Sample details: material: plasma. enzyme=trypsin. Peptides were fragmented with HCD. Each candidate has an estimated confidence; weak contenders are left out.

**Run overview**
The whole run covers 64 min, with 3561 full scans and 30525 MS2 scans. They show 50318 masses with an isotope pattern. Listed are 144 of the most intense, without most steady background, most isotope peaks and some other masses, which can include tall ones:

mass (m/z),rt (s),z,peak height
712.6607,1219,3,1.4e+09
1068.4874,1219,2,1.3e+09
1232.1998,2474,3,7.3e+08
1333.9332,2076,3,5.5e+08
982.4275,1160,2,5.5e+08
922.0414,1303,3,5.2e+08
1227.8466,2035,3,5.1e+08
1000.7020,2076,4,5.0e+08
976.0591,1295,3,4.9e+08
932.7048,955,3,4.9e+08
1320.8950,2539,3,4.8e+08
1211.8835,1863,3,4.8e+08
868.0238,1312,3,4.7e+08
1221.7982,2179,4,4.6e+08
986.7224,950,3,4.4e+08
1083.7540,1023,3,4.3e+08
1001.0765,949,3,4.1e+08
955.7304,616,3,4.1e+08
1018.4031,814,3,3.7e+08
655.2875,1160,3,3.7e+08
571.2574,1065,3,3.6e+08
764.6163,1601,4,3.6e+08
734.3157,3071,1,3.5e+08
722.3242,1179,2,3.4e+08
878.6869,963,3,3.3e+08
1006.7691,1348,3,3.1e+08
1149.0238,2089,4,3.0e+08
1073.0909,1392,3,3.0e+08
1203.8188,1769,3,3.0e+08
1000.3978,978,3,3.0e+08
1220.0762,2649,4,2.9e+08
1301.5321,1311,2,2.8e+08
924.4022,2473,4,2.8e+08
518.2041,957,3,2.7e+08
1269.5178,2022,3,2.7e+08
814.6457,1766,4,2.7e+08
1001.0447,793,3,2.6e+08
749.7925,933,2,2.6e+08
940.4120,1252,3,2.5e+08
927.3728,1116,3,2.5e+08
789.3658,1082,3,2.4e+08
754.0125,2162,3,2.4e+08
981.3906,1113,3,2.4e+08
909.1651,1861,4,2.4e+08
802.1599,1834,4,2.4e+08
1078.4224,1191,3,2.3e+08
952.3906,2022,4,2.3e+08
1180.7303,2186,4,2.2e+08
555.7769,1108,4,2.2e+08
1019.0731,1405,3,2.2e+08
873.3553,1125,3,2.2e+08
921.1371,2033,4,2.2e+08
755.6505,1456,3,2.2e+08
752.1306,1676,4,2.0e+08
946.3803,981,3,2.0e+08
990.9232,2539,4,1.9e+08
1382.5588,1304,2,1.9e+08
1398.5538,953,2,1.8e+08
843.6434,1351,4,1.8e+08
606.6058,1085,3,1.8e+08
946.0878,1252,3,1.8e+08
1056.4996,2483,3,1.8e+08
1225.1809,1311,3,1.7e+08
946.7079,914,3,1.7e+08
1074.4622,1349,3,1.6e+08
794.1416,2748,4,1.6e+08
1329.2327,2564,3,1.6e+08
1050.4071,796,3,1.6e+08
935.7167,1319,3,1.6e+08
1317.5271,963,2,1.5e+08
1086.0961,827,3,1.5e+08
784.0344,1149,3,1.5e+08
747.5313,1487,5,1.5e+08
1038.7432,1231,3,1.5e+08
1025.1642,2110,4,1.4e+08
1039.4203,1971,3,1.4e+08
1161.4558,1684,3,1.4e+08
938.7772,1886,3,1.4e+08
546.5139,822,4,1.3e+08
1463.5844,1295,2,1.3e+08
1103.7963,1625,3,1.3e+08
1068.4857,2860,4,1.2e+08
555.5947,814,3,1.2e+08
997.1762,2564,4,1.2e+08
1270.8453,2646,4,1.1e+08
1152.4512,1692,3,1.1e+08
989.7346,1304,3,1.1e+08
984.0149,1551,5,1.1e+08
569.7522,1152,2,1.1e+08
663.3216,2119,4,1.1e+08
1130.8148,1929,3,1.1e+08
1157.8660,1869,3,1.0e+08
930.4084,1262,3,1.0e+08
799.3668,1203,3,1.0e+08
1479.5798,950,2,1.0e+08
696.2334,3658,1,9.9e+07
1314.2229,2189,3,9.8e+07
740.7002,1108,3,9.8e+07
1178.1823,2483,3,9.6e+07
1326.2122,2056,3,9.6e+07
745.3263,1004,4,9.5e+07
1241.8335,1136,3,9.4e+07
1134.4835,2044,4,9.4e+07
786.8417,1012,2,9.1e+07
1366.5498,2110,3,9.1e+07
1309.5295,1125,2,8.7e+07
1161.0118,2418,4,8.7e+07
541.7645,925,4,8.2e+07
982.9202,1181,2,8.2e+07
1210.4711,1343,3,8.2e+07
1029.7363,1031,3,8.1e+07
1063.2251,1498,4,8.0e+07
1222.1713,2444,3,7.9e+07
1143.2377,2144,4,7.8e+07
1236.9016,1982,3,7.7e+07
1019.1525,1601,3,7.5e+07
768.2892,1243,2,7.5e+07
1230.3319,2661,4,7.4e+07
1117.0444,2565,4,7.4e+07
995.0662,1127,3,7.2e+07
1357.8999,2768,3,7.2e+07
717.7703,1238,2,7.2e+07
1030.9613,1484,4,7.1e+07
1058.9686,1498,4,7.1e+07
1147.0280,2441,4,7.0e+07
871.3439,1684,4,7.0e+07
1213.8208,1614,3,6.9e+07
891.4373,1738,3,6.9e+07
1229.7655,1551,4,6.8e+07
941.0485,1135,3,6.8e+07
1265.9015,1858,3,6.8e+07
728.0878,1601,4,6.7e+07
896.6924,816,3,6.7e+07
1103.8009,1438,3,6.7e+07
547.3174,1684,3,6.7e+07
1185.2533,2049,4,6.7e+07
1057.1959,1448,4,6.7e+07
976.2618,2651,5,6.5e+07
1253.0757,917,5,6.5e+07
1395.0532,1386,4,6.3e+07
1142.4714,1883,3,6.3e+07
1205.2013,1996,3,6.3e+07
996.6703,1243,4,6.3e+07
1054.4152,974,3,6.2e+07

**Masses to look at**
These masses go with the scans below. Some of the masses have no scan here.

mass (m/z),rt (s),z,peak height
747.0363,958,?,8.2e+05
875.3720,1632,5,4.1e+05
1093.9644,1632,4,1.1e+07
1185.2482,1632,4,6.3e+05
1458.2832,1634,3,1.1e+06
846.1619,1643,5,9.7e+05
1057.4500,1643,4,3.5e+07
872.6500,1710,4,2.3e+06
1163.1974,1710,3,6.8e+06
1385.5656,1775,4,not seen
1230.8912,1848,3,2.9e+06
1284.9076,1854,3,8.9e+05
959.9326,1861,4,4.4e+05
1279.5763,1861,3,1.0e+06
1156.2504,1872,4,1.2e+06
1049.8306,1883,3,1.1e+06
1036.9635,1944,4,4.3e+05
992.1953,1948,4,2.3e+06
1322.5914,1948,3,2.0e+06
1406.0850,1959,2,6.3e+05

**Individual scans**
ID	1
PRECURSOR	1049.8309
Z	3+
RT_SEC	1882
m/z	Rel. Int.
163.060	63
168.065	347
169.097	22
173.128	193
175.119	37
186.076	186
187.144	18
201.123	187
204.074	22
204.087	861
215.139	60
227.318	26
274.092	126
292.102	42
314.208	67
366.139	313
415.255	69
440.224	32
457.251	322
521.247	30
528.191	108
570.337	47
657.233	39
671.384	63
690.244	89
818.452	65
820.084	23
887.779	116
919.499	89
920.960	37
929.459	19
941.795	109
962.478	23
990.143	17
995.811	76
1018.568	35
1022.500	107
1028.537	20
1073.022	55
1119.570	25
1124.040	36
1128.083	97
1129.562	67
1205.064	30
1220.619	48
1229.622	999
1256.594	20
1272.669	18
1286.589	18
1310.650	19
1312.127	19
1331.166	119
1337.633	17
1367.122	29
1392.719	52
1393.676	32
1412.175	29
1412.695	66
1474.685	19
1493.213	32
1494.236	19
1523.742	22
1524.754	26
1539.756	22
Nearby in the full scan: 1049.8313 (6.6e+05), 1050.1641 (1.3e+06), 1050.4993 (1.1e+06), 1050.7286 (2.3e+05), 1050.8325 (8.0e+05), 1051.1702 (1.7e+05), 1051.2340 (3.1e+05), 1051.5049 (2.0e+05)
Best match: TVLTPATNHMGNVTFTIPANR with an N-glycan of about 892 Da, composition not settled [good]
Assigned peaks: 175.119 -> y1 +R | 457.251 -> y4 +PAN | 570.337 -> y5 +I | 671.384 -> y6 +T | 818.452 -> y7 +F | 919.499 -> y8 +T | 1018.568 -> y9 +V | 920.960 -> y17^2+ | 201.123 -> b2 +TV | 314.208 -> b3 +L | 415.255 -> b4 +T | 440.224 -> y4-NH3 | 962.478 -> y18-H2O^2+ | 173.128 -> a2 | 168.065 -> oxonium HexNAc-2H2O | 186.076 -> oxonium HexNAc-H2O | 204.087 -> oxonium HexNAc | 366.139 -> oxonium HexHexNAc | 528.191 -> oxonium Hex2HexNAc | 820.084 -> Y1^3+ | 887.779 -> Y2^3+ | 941.795 -> Y3^3+ | 995.811 -> Y4^3+ | 1128.083 -> Y0^2+ | 1229.622 -> Y1^2+ | 1331.166 -> Y2^2+ | 1493.213 -> Y4^2+ | 169.097 -> internal-PA | 187.144 -> internal-LT-CO | 215.139 -> internal-LT | 521.247 -> internal-PATNH

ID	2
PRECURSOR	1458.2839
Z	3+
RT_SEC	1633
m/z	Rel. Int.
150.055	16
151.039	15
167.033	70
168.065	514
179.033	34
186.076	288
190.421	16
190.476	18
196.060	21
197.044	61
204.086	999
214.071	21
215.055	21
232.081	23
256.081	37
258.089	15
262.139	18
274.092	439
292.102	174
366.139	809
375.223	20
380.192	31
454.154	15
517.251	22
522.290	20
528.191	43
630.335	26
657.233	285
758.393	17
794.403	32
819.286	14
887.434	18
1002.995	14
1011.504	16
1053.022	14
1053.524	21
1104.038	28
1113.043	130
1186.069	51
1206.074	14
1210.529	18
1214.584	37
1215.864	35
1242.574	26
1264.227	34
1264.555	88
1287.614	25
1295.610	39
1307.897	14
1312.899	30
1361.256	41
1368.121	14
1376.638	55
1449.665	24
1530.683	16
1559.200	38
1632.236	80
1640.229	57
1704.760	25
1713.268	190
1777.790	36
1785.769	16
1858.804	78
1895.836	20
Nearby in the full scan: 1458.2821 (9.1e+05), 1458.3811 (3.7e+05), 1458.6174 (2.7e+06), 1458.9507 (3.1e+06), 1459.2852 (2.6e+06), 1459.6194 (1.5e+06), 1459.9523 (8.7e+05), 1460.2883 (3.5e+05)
Best match: ELHHLQEQN(+2350.83)VSNAFLDK [good]
Assigned peaks: 262.139 -> y2 +DK | 375.223 -> y3 +L | 522.290 -> y4 +F | 794.403 -> y7 +SNA | 380.192 -> b3 +ELH | 517.251 -> b4 +H | 630.335 -> b5 +L | 758.393 -> b6 +Q | 887.434 -> b7 +E | 168.065 -> oxonium HexNAc-2H2O | 186.076 -> oxonium HexNAc-H2O | 204.086 -> oxonium HexNAc | 274.092 -> oxonium NeuAc-H2O | 292.102 -> oxonium NeuAc | 366.139 -> oxonium HexHexNAc | 528.191 -> oxonium Hex2HexNAc | 657.233 -> oxonium HexHexNAcNeuAc | 1011.504 -> Y0^2+ | 1113.043 -> Y1^2+ | 1186.069 -> Y1+Fuc^2+ | 1214.584 -> Y2^2+ | 1287.614 -> Y2+Fuc^2+ | 1295.610 -> Y3^2+ | 1376.638 -> Y4^2+

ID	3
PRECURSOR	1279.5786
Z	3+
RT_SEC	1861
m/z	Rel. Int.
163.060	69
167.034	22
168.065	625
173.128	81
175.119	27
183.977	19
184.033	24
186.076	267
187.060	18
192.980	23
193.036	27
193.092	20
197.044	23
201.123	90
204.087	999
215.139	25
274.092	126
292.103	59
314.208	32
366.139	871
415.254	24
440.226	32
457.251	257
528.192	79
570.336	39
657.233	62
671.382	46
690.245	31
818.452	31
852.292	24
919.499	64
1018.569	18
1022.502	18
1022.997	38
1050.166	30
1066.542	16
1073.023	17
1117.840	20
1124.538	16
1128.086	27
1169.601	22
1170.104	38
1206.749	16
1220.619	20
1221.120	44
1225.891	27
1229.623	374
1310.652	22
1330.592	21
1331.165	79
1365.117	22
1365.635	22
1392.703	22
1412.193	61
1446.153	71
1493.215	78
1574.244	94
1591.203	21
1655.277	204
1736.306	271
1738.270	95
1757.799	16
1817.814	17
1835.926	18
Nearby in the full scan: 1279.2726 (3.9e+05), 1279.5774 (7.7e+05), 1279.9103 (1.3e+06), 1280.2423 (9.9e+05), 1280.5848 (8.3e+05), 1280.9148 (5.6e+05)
Best match: TVLTPATNHMGNVTFTIPANR with an N-glycan of about 1582 Da, composition not settled [good]
Assigned peaks: 175.119 -> y1 +R | 457.251 -> y4 +PAN | 570.336 -> y5 +I | 671.382 -> y6 +T | 818.452 -> y7 +F | 919.499 -> y8 +T | 1018.569 -> y9 +V | 201.123 -> b2 +TV | 314.208 -> b3 +L | 415.254 -> b4 +T | 1066.542 -> b10 | 440.226 -> y4-NH3 | 173.128 -> a2 | 168.065 -> oxonium HexNAc-2H2O | 186.076 -> oxonium HexNAc-H2O | 204.087 -> oxonium HexNAc | 366.139 -> oxonium HexHexNAc | 528.192 -> oxonium Hex2HexNAc | 1128.086 -> Y0^2+ | 1229.623 -> Y1^2+ | 1331.165 -> Y2^2+ | 1412.193 -> Y3^2+ | 1493.215 -> Y4^2+ | 1574.244 -> Y5^2+ | 215.139 -> internal-LT

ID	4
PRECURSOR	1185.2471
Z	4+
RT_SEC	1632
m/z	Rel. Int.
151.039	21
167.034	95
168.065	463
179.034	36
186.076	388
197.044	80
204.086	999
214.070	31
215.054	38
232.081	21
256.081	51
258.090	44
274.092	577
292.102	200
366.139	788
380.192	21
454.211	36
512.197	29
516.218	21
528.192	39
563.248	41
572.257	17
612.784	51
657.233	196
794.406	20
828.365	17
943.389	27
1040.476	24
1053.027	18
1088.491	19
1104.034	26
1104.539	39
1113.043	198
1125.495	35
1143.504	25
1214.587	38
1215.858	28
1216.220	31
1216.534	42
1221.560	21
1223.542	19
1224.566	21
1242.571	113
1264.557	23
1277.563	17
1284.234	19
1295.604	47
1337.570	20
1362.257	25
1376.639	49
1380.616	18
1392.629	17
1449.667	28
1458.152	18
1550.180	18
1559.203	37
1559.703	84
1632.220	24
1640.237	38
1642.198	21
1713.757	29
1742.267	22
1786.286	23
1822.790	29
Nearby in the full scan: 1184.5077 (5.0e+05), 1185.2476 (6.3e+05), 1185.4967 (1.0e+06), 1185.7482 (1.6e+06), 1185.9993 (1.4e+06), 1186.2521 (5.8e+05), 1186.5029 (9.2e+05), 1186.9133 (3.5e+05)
Best match: unassigned

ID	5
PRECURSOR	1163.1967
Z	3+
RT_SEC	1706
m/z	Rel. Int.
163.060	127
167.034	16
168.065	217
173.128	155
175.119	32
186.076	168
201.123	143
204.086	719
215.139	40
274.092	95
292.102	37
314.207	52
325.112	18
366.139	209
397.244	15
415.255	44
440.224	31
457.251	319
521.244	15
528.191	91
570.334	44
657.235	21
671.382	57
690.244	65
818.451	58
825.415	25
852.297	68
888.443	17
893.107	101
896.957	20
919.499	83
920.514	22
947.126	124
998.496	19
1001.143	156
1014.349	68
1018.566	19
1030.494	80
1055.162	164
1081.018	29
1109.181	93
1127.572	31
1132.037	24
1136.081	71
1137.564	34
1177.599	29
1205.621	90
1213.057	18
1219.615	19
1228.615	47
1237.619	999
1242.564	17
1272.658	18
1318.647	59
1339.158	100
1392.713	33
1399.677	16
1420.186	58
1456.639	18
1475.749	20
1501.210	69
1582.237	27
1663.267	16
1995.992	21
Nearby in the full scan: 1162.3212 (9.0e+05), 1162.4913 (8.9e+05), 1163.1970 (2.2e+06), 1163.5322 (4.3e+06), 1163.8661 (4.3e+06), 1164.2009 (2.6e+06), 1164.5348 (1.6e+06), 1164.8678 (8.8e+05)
Best match: TVLTPATNHM(+15.99)GNVTFTIPANR carrying about 1216 Da of N-glycan of unsettled composition [good]
Assigned peaks: 175.119 -> y1 +R | 457.251 -> y4 +PAN | 570.334 -> y5 +I | 671.382 -> y6 +T | 818.451 -> y7 +F | 919.499 -> y8 +T | 1018.566 -> y9 +V | 201.123 -> b2 +TV | 314.207 -> b3 +L | 415.255 -> b4 +T | 440.224 -> y4-NH3 | 1318.647 -> y12-H2O | 397.244 -> b4-H2O | 173.128 -> a2 | 168.065 -> oxonium HexNAc-2H2O | 186.076 -> oxonium HexNAc-H2O | 204.086 -> oxonium HexNAc | 366.139 -> oxonium HexHexNAc | 528.191 -> oxonium Hex2HexNAc | 825.415 -> Y1^3+ | 893.107 -> Y2^3+ | 947.126 -> Y3^3+ | 1001.143 -> Y4^3+ | 1055.162 -> Y5^3+ | 1136.081 -> Y0^2+ | 1237.619 -> Y1^2+ | 1339.158 -> Y2^2+ | 1420.186 -> Y3^2+ | 1501.210 -> Y4^2+ | 1582.237 -> Y5^2+ | 215.139 -> internal-LT | 521.244 -> internal-PATNH

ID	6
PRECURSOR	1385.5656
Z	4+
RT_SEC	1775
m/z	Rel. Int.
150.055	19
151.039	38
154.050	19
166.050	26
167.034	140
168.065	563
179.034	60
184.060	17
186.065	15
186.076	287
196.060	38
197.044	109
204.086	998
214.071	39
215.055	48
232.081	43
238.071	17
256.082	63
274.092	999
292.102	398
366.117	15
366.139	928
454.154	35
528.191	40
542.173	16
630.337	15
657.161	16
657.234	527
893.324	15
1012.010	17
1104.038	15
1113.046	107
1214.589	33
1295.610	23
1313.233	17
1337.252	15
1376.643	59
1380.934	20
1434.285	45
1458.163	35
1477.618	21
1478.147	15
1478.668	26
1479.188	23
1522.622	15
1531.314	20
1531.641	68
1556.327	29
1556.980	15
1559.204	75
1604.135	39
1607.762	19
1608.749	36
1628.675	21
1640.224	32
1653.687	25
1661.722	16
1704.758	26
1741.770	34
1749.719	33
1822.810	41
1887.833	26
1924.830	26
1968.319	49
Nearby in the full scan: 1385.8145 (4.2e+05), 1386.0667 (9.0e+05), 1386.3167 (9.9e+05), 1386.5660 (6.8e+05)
Best match: no reliable match

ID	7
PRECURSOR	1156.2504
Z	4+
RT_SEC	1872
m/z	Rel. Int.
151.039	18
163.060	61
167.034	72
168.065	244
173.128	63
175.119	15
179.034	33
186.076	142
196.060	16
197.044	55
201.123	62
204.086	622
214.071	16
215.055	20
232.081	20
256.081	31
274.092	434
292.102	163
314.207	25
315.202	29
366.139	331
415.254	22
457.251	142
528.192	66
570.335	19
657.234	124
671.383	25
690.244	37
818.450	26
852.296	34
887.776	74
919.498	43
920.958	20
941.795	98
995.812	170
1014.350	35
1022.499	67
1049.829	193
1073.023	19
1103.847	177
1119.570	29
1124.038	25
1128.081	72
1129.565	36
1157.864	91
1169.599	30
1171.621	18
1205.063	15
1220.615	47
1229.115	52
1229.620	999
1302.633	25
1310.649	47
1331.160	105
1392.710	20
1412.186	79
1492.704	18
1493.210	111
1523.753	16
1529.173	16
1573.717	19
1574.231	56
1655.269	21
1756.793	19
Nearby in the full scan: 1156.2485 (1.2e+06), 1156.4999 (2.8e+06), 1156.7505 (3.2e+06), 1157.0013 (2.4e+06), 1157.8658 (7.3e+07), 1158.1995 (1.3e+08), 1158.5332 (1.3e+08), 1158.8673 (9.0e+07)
Best match: TVLTPATNHMGNVTFTIPANR carrying about 2367 Da of N-glycan of unsettled composition [good]
Assigned peaks: 175.119 -> y1 +R | 457.251 -> y4 +PAN | 570.335 -> y5 +I | 671.383 -> y6 +T | 818.450 -> y7 +F | 919.498 -> y8 +T | 920.958 -> y17^2+ | 201.123 -> b2 +TV | 314.207 -> b3 +L | 415.254 -> b4 +T | 1171.621 -> y11-H2O | 173.128 -> a2 | 168.065 -> oxonium HexNAc-2H2O | 186.076 -> oxonium HexNAc-H2O | 204.086 -> oxonium HexNAc | 274.092 -> oxonium NeuAc-H2O | 292.102 -> oxonium NeuAc | 366.139 -> oxonium HexHexNAc | 528.192 -> oxonium Hex2HexNAc | 657.234 -> oxonium HexHexNAcNeuAc | 887.776 -> Y2^3+ | 941.795 -> Y3^3+ | 995.812 -> Y4^3+ | 1049.829 -> Y5^3+ | 1128.081 -> Y0^2+ | 1229.620 -> Y1^2+ | 1331.160 -> Y2^2+ | 1412.186 -> Y3^2+ | 1493.210 -> Y4^2+ | 1574.231 -> Y5^2+

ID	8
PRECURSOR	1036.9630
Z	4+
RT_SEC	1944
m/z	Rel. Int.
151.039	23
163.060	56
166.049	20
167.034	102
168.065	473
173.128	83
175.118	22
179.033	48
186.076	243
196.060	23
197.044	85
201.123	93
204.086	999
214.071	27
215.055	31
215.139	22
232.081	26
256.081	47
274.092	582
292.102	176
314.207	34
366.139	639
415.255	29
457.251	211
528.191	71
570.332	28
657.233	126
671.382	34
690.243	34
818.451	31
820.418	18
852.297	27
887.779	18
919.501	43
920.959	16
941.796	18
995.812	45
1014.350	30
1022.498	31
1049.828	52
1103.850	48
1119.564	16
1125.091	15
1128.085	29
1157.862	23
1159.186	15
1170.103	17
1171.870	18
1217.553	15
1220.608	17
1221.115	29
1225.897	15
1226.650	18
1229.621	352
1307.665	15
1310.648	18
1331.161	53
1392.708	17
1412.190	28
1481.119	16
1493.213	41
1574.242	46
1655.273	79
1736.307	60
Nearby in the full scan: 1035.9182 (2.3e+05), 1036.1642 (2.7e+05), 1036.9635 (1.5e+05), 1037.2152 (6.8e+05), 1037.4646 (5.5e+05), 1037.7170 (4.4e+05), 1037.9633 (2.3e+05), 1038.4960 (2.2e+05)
Best match: TVLTPATNHM(+15.99)GNVTFTIPANR, glycosylated (about 1874 Da of glycan, composition uncertain) [good]
Assigned peaks: 175.118 -> y1 +R | 457.251 -> y4 +PAN | 570.332 -> y5 +I | 671.382 -> y6 +T | 818.451 -> y7 +F | 919.501 -> y8 +T | 201.123 -> b2 +TV | 314.207 -> b3 +L | 415.255 -> b4 +T | 173.128 -> a2 | 168.065 -> oxonium HexNAc-2H2O | 186.076 -> oxonium HexNAc-H2O | 204.086 -> oxonium HexNAc | 366.139 -> oxonium HexHexNAc | 528.191 -> oxonium Hex2HexNAc | 941.796 -> Y2+Fuc^3+ | 1310.648 -> Y1+Fuc^2+ | 1412.190 -> Y2+Fuc^2+ | 215.139 -> internal-LT

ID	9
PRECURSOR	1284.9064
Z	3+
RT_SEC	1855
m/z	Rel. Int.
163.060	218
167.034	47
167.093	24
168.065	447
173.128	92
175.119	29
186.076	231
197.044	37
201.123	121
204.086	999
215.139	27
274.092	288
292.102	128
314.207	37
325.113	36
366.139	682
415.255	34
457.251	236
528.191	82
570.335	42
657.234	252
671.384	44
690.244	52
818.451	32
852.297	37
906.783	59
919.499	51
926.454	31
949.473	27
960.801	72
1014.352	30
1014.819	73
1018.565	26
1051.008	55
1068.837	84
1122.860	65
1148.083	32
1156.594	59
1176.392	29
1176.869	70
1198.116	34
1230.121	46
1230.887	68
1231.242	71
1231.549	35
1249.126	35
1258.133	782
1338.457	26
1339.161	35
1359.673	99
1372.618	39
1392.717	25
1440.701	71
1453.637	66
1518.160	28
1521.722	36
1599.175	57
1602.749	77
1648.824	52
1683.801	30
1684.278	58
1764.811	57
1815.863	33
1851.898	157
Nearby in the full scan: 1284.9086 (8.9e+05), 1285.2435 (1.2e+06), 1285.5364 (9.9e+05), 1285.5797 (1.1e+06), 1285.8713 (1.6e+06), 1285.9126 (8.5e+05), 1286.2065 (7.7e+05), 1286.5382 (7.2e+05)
Best match: not identified

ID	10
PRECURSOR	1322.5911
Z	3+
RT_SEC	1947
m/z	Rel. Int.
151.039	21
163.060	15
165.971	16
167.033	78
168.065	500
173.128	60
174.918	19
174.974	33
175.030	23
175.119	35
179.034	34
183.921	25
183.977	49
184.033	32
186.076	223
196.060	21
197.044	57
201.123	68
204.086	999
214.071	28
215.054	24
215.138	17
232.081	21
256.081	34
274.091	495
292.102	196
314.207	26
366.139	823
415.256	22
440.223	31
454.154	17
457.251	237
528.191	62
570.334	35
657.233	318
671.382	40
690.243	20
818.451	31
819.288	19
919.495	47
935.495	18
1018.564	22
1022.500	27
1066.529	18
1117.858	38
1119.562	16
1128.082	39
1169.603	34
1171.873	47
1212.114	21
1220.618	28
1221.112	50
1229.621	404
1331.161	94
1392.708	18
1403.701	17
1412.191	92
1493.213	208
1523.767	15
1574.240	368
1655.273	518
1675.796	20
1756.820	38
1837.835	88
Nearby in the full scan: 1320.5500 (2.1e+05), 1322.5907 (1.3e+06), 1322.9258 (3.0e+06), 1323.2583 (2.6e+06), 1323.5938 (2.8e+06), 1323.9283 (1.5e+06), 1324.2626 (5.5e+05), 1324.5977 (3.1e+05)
Best match: TVLTPATNHMGN(+1710.60)VTFTIPANR [good]
Assigned peaks: 175.119 -> y1 +R | 457.251 -> y4 +PAN | 570.334 -> y5 +I | 671.382 -> y6 +T | 818.451 -> y7 +F | 919.495 -> y8 +T | 1018.564 -> y9 +V | 201.123 -> b2 +TV | 314.207 -> b3 +L | 415.256 -> b4 +T | 935.495 -> b9 | 1066.529 -> b10 +M | 440.223 -> y4-NH3 | 173.128 -> a2 | 168.065 -> oxonium HexNAc-2H2O | 186.076 -> oxonium HexNAc-H2O | 204.086 -> oxonium HexNAc | 274.091 -> oxonium NeuAc-H2O | 292.102 -> oxonium NeuAc | 366.139 -> oxonium HexHexNAc | 528.191 -> oxonium Hex2HexNAc | 657.233 -> oxonium HexHexNAcNeuAc | 1128.082 -> Y0^2+ | 1229.621 -> Y1^2+ | 1331.161 -> Y2^2+ | 1412.191 -> Y3^2+ | 1493.213 -> Y4^2+ | 1574.240 -> Y5^2+ | 215.138 -> internal-LT

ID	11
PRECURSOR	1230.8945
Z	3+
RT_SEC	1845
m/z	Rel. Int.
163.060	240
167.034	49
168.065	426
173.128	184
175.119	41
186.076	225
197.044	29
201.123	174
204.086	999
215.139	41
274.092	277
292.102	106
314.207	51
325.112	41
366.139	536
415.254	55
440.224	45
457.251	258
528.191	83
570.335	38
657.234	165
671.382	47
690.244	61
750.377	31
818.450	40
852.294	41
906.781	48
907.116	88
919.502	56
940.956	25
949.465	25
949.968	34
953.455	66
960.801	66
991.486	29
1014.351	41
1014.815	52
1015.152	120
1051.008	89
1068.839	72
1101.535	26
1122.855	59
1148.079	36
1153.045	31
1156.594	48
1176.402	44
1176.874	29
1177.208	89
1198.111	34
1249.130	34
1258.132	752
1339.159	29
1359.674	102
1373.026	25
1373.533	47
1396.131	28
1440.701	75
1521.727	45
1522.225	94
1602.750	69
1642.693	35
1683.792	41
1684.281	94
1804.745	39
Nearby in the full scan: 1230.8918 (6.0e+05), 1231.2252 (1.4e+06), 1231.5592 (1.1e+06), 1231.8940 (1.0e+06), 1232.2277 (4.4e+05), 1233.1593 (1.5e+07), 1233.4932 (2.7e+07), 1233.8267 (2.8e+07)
Best match: not identified

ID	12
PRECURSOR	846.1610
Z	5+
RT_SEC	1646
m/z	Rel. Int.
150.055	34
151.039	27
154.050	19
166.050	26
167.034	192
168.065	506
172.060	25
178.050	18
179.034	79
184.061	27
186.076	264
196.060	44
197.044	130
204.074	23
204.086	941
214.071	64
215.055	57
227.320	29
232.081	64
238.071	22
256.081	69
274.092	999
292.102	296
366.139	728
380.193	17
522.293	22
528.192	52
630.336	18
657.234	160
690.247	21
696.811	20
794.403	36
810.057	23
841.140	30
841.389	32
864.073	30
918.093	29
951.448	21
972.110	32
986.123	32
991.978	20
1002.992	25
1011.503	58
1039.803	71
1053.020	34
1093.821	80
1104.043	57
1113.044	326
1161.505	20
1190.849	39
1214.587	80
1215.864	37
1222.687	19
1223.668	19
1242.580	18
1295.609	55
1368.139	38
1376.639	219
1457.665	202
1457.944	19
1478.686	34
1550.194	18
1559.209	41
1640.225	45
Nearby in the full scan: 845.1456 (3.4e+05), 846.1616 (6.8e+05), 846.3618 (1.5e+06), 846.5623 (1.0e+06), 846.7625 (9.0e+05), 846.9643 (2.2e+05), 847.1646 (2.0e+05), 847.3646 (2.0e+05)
Best match: ELHHLQEQN(+2204.77)VSNAFLDK [good]
Assigned peaks: 522.293 -> y4 | 794.403 -> y7 +SNA | 380.193 -> b3 +ELH | 630.336 -> b5 +HL | 168.065 -> oxonium HexNAc-2H2O | 186.076 -> oxonium HexNAc-H2O | 204.086 -> oxonium HexNAc | 274.092 -> oxonium NeuAc-H2O | 292.102 -> oxonium NeuAc | 366.139 -> oxonium HexHexNAc | 528.192 -> oxonium Hex2HexNAc | 657.234 -> oxonium HexHexNAcNeuAc | 810.057 -> Y2^3+ | 864.073 -> Y3^3+ | 918.093 -> Y4^3+ | 972.110 -> Y5^3+ | 1011.503 -> Y0^2+ | 1113.044 -> Y1^2+ | 1214.587 -> Y2^2+ | 1295.609 -> Y3^2+ | 1376.639 -> Y4^2+ | 1457.665 -> Y5^2+

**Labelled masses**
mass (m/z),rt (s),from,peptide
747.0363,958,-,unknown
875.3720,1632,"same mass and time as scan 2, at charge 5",ELHHLQEQN(+2350.83)VSNAFLDK
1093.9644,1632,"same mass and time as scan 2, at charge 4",ELHHLQEQN(+2350.83)VSNAFLDK
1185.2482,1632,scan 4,unknown
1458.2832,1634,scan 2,ELHHLQEQN(+2350.83)VSNAFLDK
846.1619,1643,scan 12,ELHHLQEQN(+2204.77)VSNAFLDK
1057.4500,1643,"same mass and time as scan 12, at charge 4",ELHHLQEQN(+2204.77)VSNAFLDK
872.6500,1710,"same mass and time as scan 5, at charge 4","TVLTPATNHM(+15.99)GNVTFTIPANR, glycosylated (about 1216 Da of glycan, composition uncertain)"
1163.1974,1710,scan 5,TVLTPATNHM(+15.99)GNVTFTIPANR carrying about 1216 Da of N-glycan of unsettled composition
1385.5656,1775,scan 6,unknown
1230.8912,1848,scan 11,unknown
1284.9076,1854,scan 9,unknown
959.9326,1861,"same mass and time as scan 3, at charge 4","TVLTPATNHMGNVTFTIPANR, glycosylated (about 1582 Da of glycan, composition uncertain)"
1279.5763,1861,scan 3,"TVLTPATNHMGNVTFTIPANR, glycosylated (about 1582 Da of glycan, composition uncertain)"
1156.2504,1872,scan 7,"TVLTPATNHMGNVTFTIPANR, glycosylated (about 2367 Da of glycan, composition uncertain)"
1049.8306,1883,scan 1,"TVLTPATNHMGNVTFTIPANR, glycosylated (about 892 Da of glycan, composition uncertain)"
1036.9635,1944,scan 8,"TVLTPATNHM(+15.99)GNVTFTIPANR, glycosylated (about 1874 Da of glycan, composition uncertain)"
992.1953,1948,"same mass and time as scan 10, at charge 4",TVLTPATNHMGN(+1710.60)VTFTIPANR
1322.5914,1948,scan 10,TVLTPATNHMGN(+1710.60)VTFTIPANR
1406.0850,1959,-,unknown